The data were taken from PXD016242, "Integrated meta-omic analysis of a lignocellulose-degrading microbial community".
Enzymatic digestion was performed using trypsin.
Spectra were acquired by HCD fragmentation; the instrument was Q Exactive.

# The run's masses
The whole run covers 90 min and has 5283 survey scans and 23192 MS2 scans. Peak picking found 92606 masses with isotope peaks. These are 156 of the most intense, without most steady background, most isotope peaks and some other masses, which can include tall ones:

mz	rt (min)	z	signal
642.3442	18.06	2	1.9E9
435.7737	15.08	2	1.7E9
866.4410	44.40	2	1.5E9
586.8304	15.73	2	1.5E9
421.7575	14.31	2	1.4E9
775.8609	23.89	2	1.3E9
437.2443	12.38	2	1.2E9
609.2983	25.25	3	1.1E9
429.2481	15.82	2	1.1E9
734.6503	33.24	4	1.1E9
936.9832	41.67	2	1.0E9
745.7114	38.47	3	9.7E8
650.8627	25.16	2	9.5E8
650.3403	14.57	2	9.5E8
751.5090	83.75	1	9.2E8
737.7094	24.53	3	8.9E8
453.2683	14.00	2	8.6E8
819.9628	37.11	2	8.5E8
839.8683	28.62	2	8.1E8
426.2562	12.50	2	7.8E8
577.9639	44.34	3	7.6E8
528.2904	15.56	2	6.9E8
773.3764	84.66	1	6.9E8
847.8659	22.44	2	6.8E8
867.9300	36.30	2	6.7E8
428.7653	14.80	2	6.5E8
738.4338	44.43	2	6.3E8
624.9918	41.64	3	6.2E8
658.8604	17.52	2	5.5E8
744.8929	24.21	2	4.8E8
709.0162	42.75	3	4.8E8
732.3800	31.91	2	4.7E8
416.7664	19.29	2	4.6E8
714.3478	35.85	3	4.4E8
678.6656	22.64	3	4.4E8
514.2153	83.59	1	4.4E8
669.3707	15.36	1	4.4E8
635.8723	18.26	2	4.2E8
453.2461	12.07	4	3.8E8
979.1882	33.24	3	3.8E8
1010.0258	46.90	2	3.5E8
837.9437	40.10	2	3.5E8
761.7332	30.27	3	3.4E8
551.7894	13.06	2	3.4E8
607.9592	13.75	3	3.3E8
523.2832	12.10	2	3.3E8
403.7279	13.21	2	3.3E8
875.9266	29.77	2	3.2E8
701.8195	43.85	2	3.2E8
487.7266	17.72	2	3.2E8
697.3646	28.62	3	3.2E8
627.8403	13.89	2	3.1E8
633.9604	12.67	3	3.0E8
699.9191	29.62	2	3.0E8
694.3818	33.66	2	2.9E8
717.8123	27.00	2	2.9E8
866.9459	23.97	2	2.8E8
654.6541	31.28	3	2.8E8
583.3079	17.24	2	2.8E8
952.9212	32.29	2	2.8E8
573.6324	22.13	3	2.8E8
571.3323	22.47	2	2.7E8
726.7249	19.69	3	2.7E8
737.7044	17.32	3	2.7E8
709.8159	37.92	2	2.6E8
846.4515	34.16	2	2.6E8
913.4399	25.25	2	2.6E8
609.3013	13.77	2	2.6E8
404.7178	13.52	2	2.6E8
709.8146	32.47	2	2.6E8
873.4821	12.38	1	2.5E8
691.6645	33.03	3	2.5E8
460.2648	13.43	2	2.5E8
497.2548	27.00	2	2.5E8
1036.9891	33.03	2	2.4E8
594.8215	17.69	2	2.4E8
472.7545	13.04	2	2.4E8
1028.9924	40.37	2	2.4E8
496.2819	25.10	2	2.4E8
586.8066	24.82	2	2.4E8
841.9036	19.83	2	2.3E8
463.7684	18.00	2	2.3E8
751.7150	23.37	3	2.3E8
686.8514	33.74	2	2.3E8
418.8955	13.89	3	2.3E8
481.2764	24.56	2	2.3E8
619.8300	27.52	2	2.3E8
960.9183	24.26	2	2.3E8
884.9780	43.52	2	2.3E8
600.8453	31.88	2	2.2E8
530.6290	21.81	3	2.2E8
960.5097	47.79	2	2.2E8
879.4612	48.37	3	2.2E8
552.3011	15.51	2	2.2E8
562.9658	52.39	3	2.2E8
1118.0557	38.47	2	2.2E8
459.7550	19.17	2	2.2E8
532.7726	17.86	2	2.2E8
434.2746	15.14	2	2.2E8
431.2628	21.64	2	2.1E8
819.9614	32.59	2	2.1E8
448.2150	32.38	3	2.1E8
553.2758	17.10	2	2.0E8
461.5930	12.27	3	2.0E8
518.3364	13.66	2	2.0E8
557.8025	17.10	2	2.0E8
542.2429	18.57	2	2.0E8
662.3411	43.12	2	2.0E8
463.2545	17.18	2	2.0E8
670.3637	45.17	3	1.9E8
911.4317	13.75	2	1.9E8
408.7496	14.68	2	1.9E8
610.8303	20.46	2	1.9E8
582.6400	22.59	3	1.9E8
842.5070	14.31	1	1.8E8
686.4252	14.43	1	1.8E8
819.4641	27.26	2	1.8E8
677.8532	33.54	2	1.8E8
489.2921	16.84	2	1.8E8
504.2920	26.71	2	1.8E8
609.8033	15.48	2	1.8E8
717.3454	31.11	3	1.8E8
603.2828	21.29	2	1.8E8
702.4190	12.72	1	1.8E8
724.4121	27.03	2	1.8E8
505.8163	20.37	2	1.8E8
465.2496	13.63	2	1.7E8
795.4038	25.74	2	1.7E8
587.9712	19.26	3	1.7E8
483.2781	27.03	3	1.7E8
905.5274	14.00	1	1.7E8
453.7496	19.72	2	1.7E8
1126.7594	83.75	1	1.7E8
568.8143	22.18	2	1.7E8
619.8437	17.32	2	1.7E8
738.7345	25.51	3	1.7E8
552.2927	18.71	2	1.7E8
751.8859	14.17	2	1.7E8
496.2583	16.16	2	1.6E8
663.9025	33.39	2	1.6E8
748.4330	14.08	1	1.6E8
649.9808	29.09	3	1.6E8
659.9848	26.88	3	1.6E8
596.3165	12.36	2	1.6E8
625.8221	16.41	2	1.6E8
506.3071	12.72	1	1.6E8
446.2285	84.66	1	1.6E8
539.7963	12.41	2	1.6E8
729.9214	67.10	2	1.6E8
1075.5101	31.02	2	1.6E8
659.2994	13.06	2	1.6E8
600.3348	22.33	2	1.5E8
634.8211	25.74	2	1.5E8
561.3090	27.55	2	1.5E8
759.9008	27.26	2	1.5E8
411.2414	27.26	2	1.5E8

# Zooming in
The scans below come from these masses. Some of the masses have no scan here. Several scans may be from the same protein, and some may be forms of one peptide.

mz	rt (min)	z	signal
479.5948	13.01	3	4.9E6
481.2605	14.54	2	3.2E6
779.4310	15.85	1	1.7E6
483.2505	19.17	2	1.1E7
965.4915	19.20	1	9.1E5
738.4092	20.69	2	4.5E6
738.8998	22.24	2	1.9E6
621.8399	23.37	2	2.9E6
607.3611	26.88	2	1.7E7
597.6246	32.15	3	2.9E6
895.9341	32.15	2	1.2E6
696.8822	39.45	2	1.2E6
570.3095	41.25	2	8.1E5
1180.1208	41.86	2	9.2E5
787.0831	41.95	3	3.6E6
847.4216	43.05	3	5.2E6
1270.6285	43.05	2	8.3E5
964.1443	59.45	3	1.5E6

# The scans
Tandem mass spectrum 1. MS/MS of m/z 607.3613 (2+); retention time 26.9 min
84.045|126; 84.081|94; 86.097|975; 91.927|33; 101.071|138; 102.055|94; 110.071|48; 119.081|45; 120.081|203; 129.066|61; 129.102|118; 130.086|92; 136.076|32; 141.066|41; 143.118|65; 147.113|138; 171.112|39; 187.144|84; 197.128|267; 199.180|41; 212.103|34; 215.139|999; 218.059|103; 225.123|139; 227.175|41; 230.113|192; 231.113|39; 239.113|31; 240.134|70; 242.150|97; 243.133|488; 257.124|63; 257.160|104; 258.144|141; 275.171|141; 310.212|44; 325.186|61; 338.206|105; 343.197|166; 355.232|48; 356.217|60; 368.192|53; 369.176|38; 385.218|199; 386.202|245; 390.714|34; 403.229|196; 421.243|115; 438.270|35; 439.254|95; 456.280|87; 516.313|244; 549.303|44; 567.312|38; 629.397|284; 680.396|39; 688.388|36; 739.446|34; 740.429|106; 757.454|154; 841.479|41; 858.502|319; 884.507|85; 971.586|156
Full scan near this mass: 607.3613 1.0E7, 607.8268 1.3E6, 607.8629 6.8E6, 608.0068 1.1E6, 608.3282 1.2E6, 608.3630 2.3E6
Candidate sequences:
1. ELLTQLIQQK | 0.99
Source protein: PpiC-type peptidyl-prolyl cis-trans isomerase (Cthe_0555, A3DCW2, Acetivibrio thermocellus)
Identified fragments: 147.11: y1+, 275.17: y2+, 403.23: y3+, 516.31: y4+, 629.40: y5+, 757.45: y6+, 858.50: y7+, 971.59: y8+, 243.13: b2+, 356.22: b3+, 129.10: y1-H2O+, 130.09: y1-NH3+, 257.16: y2-H2O+, 258.14: y2-NH3+, 385.22: y3-H2O+, 386.20: y3-NH3+, 740.43: y6-NH3+, 841.48: y7-NH3+, 421.24: y7-NH3++, 225.12: b2-H2O+, 338.21: b3-H2O+, 439.25: b4-H2O+, 567.31: b5-H2O+, 680.40: b6-H2O+, 102.06: a1+, 215.14: a2+, 199.18: LL-CO internal, 212.10: TQ-H2O internal, 227.18: LL internal, 230.11: TQ internal, 242.15: QL internal, 257.12: QQ internal, 325.19: LTQ-H2O internal, 343.20: LTQ internal, 355.23: QLI internal, 456.28: LLTQ internal, 84.05: E-H2O immonium, 84.08: K-NH3 immonium, 86.10: L/I immonium, 101.07: Q immonium

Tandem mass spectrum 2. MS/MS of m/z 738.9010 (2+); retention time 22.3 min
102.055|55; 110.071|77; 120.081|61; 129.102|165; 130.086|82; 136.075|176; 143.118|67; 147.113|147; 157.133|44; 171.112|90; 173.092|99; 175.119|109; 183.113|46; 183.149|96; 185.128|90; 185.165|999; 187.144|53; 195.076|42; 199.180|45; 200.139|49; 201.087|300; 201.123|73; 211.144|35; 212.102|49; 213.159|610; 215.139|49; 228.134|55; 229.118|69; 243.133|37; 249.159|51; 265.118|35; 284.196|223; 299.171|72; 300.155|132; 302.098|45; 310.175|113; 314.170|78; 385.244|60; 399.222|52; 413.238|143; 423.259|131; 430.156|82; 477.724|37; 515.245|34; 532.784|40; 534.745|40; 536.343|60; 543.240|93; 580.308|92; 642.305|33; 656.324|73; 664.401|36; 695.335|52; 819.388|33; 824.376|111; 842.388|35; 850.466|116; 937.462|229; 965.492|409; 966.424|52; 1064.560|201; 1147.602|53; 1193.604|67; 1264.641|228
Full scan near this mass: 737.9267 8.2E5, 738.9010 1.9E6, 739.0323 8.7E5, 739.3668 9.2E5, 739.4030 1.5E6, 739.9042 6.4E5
Candidate sequences:
1. VIAEVN[Deamidated]GEQILYK | 0.99
Source protein: PpiC-type peptidyl-prolyl cis-trans isomerase (Cthe_0555, A3DCW2, Acetivibrio thermocellus)
Identified fragments: 147.11: y1+, 310.18: y2+, 423.26: y3+, 536.34: y4+, 664.40: y5+, 850.47: y7+, 965.49: y8+, 1064.56: y9+, 532.78: y9++, 1193.60: y10+, 1264.64: y11+, 213.16: b2+, 284.20: b3+, 413.24: b4+, 129.10: y1-H2O+, 130.09: y1-NH3+, 185.17: a2+, 385.24: a4+, 157.13: IA-CO internal, 173.09: AE-CO internal, 185.13: IA internal, 201.09: AE internal, 201.12: EV-CO internal, 229.12: EV internal, 300.16: AEV internal, 302.10: N[Deamidated]GE internal, 314.17: IAE internal, 430.16: N[Deamidated]GEQ internal, 102.06: E immonium, 136.08: Y immonium

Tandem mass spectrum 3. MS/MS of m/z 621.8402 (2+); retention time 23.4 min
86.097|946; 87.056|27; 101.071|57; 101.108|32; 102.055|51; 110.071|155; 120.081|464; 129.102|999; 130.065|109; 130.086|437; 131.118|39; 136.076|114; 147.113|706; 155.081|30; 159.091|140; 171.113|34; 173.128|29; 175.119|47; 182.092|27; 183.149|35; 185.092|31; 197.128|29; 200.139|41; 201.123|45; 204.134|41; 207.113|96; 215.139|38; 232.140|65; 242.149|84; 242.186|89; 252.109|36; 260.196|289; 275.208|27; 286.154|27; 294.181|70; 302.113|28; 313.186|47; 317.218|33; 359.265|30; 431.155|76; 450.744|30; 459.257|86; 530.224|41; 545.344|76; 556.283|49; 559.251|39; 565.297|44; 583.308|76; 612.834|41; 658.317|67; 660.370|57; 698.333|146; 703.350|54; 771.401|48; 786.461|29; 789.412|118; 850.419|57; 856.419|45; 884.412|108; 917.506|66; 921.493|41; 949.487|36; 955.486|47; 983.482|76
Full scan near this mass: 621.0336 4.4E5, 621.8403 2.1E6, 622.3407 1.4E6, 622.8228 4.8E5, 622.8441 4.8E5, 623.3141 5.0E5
Candidate sequences:
1. [Gln->pyro-Glu]-QTIKEDWVIK | 0.99
Source protein: Bifunctional protein GlmU (glmU, A3DIP9, Acetivibrio thermocellus)
Identified fragments: 147.11: y1+, 260.20: y2+, 359.27: y3+, 545.34: y4+, 660.37: y5+, 789.41: y6+, 917.51: y7+, 459.26: y7++, 583.31: b5+, 698.33: b6+, 884.41: b7+, 983.48: b8+, 129.10: y1-H2O+, 130.09: y1-NH3+, 242.19: y2-H2O+, 771.40: y6-H2O+, 450.74: y7-NH3++, 565.30: b5-H2O+, 185.09: a2+, 856.42: a7+, 955.49: a8+, 612.83: prec-H2O++, 197.13: TI-H2O internal, 215.14: TI internal, 286.15: WV internal, 302.11: DW internal, 431.16: EDW internal, 530.22: EDWV internal, 559.25: KEDW internal, 86.10: L/I immonium, 101.07: Q immonium, 101.11: K immonium, 102.06: E immonium, 159.09: W immonium

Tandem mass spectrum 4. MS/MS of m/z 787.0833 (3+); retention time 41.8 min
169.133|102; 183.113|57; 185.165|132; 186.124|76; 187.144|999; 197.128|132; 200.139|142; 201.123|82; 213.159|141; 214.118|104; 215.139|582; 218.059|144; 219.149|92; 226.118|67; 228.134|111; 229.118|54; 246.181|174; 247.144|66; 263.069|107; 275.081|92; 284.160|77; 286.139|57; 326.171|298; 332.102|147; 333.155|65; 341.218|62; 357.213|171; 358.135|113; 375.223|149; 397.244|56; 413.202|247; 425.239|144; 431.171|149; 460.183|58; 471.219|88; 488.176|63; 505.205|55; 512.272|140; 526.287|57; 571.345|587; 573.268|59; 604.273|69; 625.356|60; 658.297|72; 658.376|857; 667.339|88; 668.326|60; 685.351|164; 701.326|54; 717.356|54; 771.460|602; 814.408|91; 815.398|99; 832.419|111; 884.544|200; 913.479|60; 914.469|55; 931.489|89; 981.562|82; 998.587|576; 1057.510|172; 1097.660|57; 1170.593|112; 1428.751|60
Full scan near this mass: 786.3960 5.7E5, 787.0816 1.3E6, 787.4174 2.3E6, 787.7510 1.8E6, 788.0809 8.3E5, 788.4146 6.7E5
Candidate sequences:
1. TIIGDNAFVGC[Carbamidomethyl]NVNLISPVEVK | 0.99
Source protein: Bifunctional protein GlmU (glmU, A3DIP9, Acetivibrio thermocellus)
Identified fragments: 246.18: y2+, 375.22: y3+, 571.35: y5+, 658.38: y6+, 771.46: y7+, 884.54: y8+, 998.59: y9+, 1097.66: y10+, 1428.75: y13+, 215.14: b2+, 685.35: b7+, 832.42: b8+, 931.49: b9+, 357.21: y3-H2O+, 981.56: y9-NH3+, 197.13: b2-H2O+, 667.34: b7-H2O+, 668.33: b7-NH3+, 814.41: b8-H2O+, 815.40: b8-NH3+, 913.48: b9-H2O+, 914.47: b9-NH3+, 187.14: a2+, 183.11: IS-H2O internal, 186.12: NV-CO internal, 200.14: NL-CO internal, 201.12: IS internal, 214.12: NV internal, 218.06: GC[Carbamidomethyl] internal, 219.15: FV-CO internal, 228.13: NL internal, 229.12: VE internal, 247.14: FV internal, 275.08: C[Carbamidomethyl]N internal, 284.16: SPV internal, 286.14: IGD internal, 326.17: PVE internal, 332.10: GC[Carbamidomethyl]N internal, 333.16: NAF internal, 341.22: NLI internal, 358.14: GDNA internal, 397.24: ISPV internal, 413.20: SPVE internal, 425.24: PVEV internal, 431.17: VGC[Carbamidomethyl]N internal

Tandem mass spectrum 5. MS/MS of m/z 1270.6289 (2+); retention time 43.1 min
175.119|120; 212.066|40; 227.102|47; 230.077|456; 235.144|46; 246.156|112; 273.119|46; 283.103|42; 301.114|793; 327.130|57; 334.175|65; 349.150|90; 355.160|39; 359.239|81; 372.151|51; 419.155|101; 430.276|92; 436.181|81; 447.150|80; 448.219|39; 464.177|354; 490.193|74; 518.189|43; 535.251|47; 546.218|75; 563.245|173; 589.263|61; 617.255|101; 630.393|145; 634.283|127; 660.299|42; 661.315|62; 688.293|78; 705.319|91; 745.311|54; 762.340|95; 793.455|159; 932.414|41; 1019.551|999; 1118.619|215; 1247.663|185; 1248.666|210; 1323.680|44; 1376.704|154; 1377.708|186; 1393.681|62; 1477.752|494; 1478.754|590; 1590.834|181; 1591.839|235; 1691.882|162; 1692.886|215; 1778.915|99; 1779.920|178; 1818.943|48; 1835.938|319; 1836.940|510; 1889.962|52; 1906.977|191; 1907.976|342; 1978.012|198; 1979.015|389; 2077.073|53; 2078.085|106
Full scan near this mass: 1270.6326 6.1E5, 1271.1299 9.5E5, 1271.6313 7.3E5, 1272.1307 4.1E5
Candidate sequences:
1. DNAYVAAGSTITEEVPEYSLAIAR | 0.98
Source protein: Bifunctional protein GlmU (glmU, A3DIP9, Acetivibrio thermocellus)
Identified fragments: 175.12: y1+, 246.16: y2+, 359.24: y3+, 430.28: y4+, 630.39: y6+, 793.46: y7+, 1019.55: y9+, 1118.62: y10+, 1247.66: y11+, 1376.70: y12+, 1477.75: y13+, 1590.83: y14+, 1691.88: y15+, 1778.92: y16+, 1835.94: y17+, 1906.98: y18+, 1978.01: y19+, 2077.07: y20+, 230.08: b2+, 301.11: b3+, 464.18: b4+, 563.25: b5+, 634.28: b6+, 705.32: b7+, 762.34: b8+, 1889.96: y18-NH3+, 212.07: b2-H2O+, 283.10: b3-H2O+, 447.15: b4-NH3+, 546.22: b5-NH3+, 617.26: b6-NH3+, 688.29: b7-NH3+, 745.31: b8-NH3+, 932.41: b10-H2O+, 273.12: a3+, 436.18: a4+, 535.25: a5+, 227.10: PE internal, 334.18: AYV internal, 349.15: NAY internal, 448.22: NAYV internal, 661.32: PEYSLA internal, 1248.67: y11+ M+1, 1377.71: y12+ M+1, 1478.75: y13+ M+1, 1591.84: y14+ M+1, 1692.89: y15+ M+1, 1779.92: y16+ M+1, 1836.94: y17+ M+1, 1907.98: y18+ M+1, 1979.02: y19+ M+1, 2078.09: y20+ M+1

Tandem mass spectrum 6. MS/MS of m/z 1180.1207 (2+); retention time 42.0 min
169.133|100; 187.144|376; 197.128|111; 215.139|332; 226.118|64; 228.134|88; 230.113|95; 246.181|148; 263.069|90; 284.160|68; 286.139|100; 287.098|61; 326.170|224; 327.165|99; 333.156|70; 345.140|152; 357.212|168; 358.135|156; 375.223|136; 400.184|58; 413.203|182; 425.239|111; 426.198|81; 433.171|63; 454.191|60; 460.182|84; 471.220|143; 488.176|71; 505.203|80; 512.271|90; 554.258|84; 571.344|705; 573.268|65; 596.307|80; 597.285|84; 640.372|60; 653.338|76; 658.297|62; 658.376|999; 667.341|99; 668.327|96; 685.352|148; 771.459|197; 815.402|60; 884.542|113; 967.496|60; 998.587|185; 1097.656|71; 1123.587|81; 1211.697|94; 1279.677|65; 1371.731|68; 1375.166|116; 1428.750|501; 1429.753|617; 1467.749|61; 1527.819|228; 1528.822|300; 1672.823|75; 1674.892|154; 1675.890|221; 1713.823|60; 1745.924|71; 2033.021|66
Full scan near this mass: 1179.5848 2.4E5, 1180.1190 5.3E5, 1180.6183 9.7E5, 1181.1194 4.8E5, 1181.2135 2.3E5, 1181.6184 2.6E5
Same neutral mass as scan 4, at another charge and at about the same time. Recurring here: scan 4's y3+, y5+, y6+, y7+, y8+, y9+, y10+ and y13+.
Candidate sequences:
1. TIIGDNAFVGC[Carbamidomethyl]NVNLISPVEVK | 0.99
Source protein: Bifunctional protein GlmU (glmU, A3DIP9, Acetivibrio thermocellus)
Identified fragments: 246.18: y2+, 375.22: y3+, 571.34: y5+, 658.38: y6+, 771.46: y7+, 884.54: y8+, 998.59: y9+, 1097.66: y10+, 1211.70: y11+, 1371.73: y12+, 1428.75: y13+, 1527.82: y14+, 1674.89: y15+, 1745.92: y16+, 215.14: b2+, 685.35: b7+, 357.21: y3-H2O+, 640.37: y6-H2O+, 197.13: b2-H2O+, 596.31: b6-H2O+, 597.29: b6-NH3+, 667.34: b7-H2O+, 668.33: b7-NH3+, 187.14: a2+, 228.13: NL internal, 284.16: SPV internal, 286.14: IGD internal, 287.10: GDN internal, 326.17: PVE internal, 333.16: NAF internal, 358.14: GDNA internal, 400.18: IGDN internal, 413.20: SPVE internal, 425.24: PVEV internal, 1429.75: y13+ M+1, 1528.82: y14+ M+1, 1675.89: y15+ M+1

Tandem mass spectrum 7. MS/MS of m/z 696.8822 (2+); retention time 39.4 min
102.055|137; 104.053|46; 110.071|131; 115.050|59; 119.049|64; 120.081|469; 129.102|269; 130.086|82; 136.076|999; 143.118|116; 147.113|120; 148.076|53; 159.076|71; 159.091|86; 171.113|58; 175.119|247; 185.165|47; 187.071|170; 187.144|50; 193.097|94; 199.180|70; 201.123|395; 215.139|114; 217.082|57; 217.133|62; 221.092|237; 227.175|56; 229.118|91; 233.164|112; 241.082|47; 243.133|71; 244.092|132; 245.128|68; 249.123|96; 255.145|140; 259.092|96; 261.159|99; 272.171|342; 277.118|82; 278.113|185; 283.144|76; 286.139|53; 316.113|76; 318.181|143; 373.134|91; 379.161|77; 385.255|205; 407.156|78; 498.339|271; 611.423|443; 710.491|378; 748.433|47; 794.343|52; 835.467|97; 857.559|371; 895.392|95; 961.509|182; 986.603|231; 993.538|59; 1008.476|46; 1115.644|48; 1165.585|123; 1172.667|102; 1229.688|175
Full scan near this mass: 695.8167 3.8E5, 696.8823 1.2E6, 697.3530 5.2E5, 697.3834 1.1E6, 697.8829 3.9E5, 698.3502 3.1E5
Candidate sequences:
1. YGGEEFVILLPR | 0.99
Source protein: Diguanylate cyclase with GAF sensor (Cthe_1282, A3DEY5, Acetivibrio thermocellus)
Identified fragments: 175.12: y1+, 272.17: y2+, 385.26: y3+, 498.34: y4+, 611.42: y5+, 710.49: y6+, 857.56: y7+, 986.60: y8+, 1115.64: y9+, 1172.67: y10+, 1229.69: y11+, 221.09: b2+, 278.11: b3+, 407.16: b4+, 255.15: y2-NH3+, 193.10: a2+, 379.16: a4+, 115.05: GG internal, 159.08: GE-CO internal, 187.07: GE internal, 199.18: IL-CO internal, 227.18: IL internal, 241.08: EE-H2O internal, 244.09: GGE internal, 249.12: EF-CO internal, 259.09: EE internal, 277.12: EF internal, 316.11: GEE internal, 373.13: GGEE internal, 102.06: E immonium, 120.08: F immonium, 136.08: Y immonium

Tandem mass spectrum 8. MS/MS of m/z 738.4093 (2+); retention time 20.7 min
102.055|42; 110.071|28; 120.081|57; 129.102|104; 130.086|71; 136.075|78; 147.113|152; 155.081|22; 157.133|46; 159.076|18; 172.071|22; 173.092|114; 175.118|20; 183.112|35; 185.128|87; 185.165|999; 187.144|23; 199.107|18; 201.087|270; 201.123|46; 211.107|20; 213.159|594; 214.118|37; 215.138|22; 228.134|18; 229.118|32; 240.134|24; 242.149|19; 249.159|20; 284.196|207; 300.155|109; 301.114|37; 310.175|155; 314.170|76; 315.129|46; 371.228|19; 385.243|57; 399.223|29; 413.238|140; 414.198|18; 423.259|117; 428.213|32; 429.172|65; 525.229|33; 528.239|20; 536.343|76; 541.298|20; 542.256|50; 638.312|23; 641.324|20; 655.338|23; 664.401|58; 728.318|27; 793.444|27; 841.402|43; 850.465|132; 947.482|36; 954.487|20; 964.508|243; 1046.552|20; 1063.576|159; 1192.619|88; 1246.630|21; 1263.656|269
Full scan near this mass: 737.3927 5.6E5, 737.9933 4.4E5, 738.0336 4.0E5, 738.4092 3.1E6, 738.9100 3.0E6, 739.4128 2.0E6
Against scan 2, the neutral mass is about 0.98 Da lighter. The peaks in common include scan 2's b3+, b4+, y1+, y2+, y3+, y4+, y5+ and y7+. Moved by the same mass: scan 2's y8+ to 964.51, y9+ to 1063.58, y10+ to 1192.62, y11+ to 1263.66.
Candidate sequences:
1. VIAEVNGEQILYK | 0.99
Source protein: PpiC-type peptidyl-prolyl cis-trans isomerase (Cthe_0555, A3DCW2, Acetivibrio thermocellus)
Identified fragments: 147.11: y1+, 310.18: y2+, 423.26: y3+, 536.34: y4+, 664.40: y5+, 793.44: y6+, 850.47: y7+, 964.51: y8+, 1063.58: y9+, 1192.62: y10+, 1263.66: y11+, 213.16: b2+, 284.20: b3+, 413.24: b4+, 129.10: y1-H2O+, 130.09: y1-NH3+, 947.48: y8-NH3+, 1046.55: y9-NH3+, 1246.63: y11-NH3+, 185.17: a2+, 385.24: a4+, 157.13: IA-CO internal, 172.07: NG internal, 173.09: AE-CO internal, 185.13: IA internal, 201.09: AE internal, 201.12: EV-CO internal, 211.11: EV-H2O internal, 214.12: VN internal, 229.12: EV internal, 242.15: QI internal, 300.16: AEV internal, 301.11: NGE internal, 314.17: IAE internal, 315.13: GEQ internal, 414.20: AEVN internal, 428.21: GEQI internal, 429.17: NGEQ internal, 102.06: E immonium, 136.08: Y immonium

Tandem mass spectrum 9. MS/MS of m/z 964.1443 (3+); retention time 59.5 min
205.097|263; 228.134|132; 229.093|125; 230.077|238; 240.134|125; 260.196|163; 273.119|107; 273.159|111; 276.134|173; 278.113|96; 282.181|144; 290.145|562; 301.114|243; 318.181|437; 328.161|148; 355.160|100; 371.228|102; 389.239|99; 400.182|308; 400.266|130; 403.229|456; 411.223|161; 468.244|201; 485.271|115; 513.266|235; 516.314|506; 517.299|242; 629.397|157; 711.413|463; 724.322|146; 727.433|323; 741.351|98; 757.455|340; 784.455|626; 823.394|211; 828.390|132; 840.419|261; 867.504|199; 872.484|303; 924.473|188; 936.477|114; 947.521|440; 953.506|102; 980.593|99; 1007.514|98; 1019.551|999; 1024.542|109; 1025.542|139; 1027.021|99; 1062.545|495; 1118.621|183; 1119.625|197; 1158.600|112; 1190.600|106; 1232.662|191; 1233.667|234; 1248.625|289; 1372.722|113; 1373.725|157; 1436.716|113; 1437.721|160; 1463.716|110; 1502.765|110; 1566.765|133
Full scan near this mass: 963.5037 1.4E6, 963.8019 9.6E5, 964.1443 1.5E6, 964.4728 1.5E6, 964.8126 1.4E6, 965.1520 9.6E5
Candidate sequences: unidentified

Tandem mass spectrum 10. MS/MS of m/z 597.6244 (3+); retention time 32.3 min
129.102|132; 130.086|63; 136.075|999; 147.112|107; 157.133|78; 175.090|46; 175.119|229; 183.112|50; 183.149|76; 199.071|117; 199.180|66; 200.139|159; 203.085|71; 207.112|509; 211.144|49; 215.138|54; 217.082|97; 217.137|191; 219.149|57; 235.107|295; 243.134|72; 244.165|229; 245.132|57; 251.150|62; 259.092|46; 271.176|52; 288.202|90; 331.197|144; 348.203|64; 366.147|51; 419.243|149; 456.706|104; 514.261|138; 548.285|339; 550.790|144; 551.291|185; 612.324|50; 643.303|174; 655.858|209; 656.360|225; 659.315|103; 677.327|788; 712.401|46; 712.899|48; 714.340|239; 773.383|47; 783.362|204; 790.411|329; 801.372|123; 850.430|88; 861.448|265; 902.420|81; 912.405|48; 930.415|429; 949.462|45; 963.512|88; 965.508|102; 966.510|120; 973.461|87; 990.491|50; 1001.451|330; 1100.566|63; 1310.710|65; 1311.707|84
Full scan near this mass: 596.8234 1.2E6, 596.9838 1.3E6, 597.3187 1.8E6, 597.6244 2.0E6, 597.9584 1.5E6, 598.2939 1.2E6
Candidate sequences:
1. ERLDEASEAIEEMIR | 0.99
Source protein: PpiC-type peptidyl-prolyl cis-trans isomerase (Cthe_0555, A3DCW2, Acetivibrio thermocellus)
Identified fragments: 175.12: y1+, 288.20: y2+, 419.24: y3+, 548.29: y4+, 677.33: y5+, 790.41: y6+, 861.45: y7+, 990.49: y8+, 514.26: b4+, 643.30: b5+, 714.34: b6+, 801.37: b7+, 930.42: b8+, 1001.45: b9+, 271.18: y2-NH3+, 659.32: y5-H2O+, 773.38: y6-NH3+, 973.46: y8-NH3+, 783.36: b7-H2O+, 912.41: b8-H2O+, 456.71: b8-H2O++, 902.42: a8+, 199.07: SE-H2O internal, 215.14: IE-CO internal, 217.08: SE internal, 217.14: MI-CO internal, 243.13: IE internal, 245.13: MI internal, 259.09: EE internal

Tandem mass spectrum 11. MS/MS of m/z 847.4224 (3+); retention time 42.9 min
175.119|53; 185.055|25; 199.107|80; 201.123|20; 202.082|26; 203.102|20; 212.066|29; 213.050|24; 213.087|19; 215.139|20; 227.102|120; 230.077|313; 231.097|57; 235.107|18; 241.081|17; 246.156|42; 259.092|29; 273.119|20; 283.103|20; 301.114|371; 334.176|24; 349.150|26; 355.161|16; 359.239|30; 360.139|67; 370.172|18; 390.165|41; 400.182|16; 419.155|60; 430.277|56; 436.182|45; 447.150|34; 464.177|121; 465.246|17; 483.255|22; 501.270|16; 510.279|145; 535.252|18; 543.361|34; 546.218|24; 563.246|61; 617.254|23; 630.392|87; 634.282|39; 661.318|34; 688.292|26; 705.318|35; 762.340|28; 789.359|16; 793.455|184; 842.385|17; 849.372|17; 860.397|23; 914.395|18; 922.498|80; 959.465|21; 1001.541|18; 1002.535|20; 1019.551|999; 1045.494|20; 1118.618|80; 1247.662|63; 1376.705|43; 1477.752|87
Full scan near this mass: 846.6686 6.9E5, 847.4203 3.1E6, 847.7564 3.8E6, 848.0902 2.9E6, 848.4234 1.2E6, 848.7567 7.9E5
The same neutral mass as scan 5, at another charge and at about the same time. Shared peaks include that scan's y4+, y6+, y7+, y9+, y10+, y11+, y12+ and y13+.
Candidate sequences:
1. DNAYVAAGSTITEEVPEYSLAIAR | 0.99
Source protein: Bifunctional protein GlmU (glmU, A3DIP9, Acetivibrio thermocellus)
Identified fragments: 175.12: y1+, 246.16: y2+, 359.24: y3+, 430.28: y4+, 543.36: y5+, 630.39: y6+, 793.46: y7+, 922.50: y8+, 1019.55: y9+, 510.28: y9++, 1118.62: y10+, 1247.66: y11+, 1376.71: y12+, 1477.75: y13+, 230.08: b2+, 301.11: b3+, 464.18: b4+, 563.25: b5+, 634.28: b6+, 705.32: b7+, 762.34: b8+, 849.37: b9+, 1001.54: y9-H2O+, 501.27: y9-H2O++, 212.07: b2-H2O+, 213.05: b2-NH3+, 283.10: b3-H2O+, 447.15: b4-NH3+, 546.22: b5-NH3+, 617.25: b6-NH3+, 688.29: b7-NH3+, 1045.49: b11-H2O+, 202.08: a2+, 273.12: a3+, 436.18: a4+, 535.25: a5+, 199.11: PE-CO internal, 201.12: SL internal, 203.10: TE-CO internal, 213.09: TE-H2O internal, 215.14: TI internal, 227.10: PE internal, 231.10: TE internal, 235.11: AY internal, 241.08: EE-H2O internal, 259.09: EE internal, 334.18: AYV internal, 349.15: NAY internal, 360.14: TEE internal, 390.17: PEY internal, 661.32: PEYSLA internal

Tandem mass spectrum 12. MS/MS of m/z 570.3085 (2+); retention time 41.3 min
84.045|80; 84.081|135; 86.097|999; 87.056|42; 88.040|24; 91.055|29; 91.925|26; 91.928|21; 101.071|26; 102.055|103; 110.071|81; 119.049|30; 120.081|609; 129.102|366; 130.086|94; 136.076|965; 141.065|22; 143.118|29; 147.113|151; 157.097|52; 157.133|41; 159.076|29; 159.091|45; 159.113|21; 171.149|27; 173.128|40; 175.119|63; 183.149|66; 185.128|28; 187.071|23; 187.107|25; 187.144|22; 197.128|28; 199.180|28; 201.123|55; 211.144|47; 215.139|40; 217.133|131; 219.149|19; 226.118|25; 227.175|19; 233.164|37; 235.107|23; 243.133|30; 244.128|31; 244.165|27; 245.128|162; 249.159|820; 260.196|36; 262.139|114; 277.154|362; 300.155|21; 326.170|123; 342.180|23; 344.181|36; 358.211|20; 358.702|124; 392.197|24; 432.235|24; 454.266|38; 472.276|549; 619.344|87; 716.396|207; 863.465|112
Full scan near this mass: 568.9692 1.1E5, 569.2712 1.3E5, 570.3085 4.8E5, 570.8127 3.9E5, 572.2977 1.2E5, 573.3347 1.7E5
Candidate sequences:
1. YLFPFPLDK | 0.90
Source protein: Diguanylate cyclase with GAF sensor (Cthe_1282, A3DEY5, Acetivibrio thermocellus)
Identified fragments: 147.11: y1+, 262.14: y2+, 472.28: y4+, 619.34: y5+, 716.40: y6+, 358.70: y6++, 863.47: y7+, 432.24: y7++, 277.15: b2+, 129.10: y1-H2O+, 130.09: y1-NH3+, 244.13: y2-H2O+, 454.27: y4-H2O+, 249.16: a2+, 183.15: PL-CO internal, 211.14: PL internal, 217.13: FP-CO internal, 245.13: FP internal, 326.17: PLD internal, 342.18: PFP internal, 358.21: LFP internal, 392.20: FPF internal, 84.08: K-NH3 immonium, 86.10: L/I immonium, 88.04: D immonium, 120.08: F immonium, 136.08: Y immonium

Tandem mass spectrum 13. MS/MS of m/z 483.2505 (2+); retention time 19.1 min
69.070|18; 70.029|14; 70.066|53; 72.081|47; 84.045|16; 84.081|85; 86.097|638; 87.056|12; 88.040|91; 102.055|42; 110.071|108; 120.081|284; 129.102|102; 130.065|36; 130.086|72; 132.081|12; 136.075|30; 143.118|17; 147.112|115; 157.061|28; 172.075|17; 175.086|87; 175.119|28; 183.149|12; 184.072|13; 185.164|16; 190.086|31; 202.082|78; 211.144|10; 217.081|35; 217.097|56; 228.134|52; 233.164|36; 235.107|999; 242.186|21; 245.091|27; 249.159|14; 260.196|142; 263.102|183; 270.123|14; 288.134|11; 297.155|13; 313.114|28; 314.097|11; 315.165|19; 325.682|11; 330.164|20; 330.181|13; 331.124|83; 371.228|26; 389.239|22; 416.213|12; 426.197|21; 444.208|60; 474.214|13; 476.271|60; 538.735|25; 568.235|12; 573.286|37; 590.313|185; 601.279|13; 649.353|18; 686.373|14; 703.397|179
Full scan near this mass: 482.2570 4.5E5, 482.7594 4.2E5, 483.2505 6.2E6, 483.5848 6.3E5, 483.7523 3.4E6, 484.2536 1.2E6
Candidate sequences:
1. DFINSELK | 0.99
Source protein: PpiC-type peptidyl-prolyl cis-trans isomerase (Cthe_0555, A3DCW2, Acetivibrio thermocellus)
Identified fragments: 147.11: y1+, 260.20: y2+, 389.24: y3+, 476.27: y4+, 590.31: y5+, 703.40: y6+, 263.10: b2+, 129.10: y1-H2O+, 130.09: y1-NH3+, 242.19: y2-H2O+, 371.23: y3-H2O+, 573.29: y5-NH3+, 686.37: y6-NH3+, 245.09: b2-H2O+, 88.04: a1+, 235.11: a2+, 184.07: NS-H2O internal, 202.08: NS internal, 217.08: SE internal, 228.13: IN internal, 297.16: INS-H2O internal, 313.11: NSE-H2O internal, 315.17: INS internal, 330.16: SEL internal, 331.12: NSE internal, 444.21: INSE internal, 84.05: E-H2O immonium, 84.08: K-NH3 immonium, 86.10: L/I immonium, 87.06: N immonium, 102.06: E immonium, 120.08: F immonium

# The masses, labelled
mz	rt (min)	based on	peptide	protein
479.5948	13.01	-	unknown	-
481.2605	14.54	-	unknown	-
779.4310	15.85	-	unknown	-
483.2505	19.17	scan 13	DFINSELK	PpiC-type peptidyl-prolyl cis-trans isomerase (A3DCW2)
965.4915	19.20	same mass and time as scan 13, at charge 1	DFINSELK	PpiC-type peptidyl-prolyl cis-trans isomerase (A3DCW2)
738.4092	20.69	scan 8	VIAEVNGEQILYK	PpiC-type peptidyl-prolyl cis-trans isomerase (A3DCW2)
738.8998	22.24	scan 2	VIAEVN[Deamidated]GEQILYK	PpiC-type peptidyl-prolyl cis-trans isomerase (A3DCW2)
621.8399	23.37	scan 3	[Gln->pyro-Glu]-QTIKEDWVIK	glmU
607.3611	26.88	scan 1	ELLTQLIQQK	PpiC-type peptidyl-prolyl cis-trans isomerase (A3DCW2)
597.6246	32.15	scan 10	ERLDEASEAIEEMIR	PpiC-type peptidyl-prolyl cis-trans isomerase (A3DCW2)
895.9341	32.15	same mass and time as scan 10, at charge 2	ERLDEASEAIEEMIR	PpiC-type peptidyl-prolyl cis-trans isomerase (A3DCW2)
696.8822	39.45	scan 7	YGGEEFVILLPR	Diguanylate cyclase with GAF sensor (A3DEY5)
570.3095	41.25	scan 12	YLFPFPLDK	Diguanylate cyclase with GAF sensor (A3DEY5)
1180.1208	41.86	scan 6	TIIGDNAFVGC[Carbamidomethyl]NVNLISPVEVK	glmU
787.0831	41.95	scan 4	TIIGDNAFVGC[Carbamidomethyl]NVNLISPVEVK	glmU
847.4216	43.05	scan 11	DNAYVAAGSTITEEVPEYSLAIAR	glmU
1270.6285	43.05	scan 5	DNAYVAAGSTITEEVPEYSLAIAR	glmU
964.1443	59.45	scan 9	unknown	-

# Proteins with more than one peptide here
- Scans 1, 2, 8, 10 and 13: 4 peptides of PpiC-type peptidyl-prolyl cis-trans isomerase (Cthe_0555, A3DCW2, Acetivibrio thermocellus). These scans cover residues 56-68, 105-114, 130-144 and 169-176 of its 413 residues.
- Scans 3, 4, 5, 6 and 11: 3 peptides of Bifunctional protein GlmU (glmU, A3DIP9, Acetivibrio thermocellus). These scans cover residues 395-440 and 443-452 of its 461 residues.
- Scans 7 and 12: 2 peptides of Diguanylate cyclase with GAF sensor (Cthe_1282, A3DEY5, Acetivibrio thermocellus). These scans cover residues 126-134 and 466-477 of its 550 residues.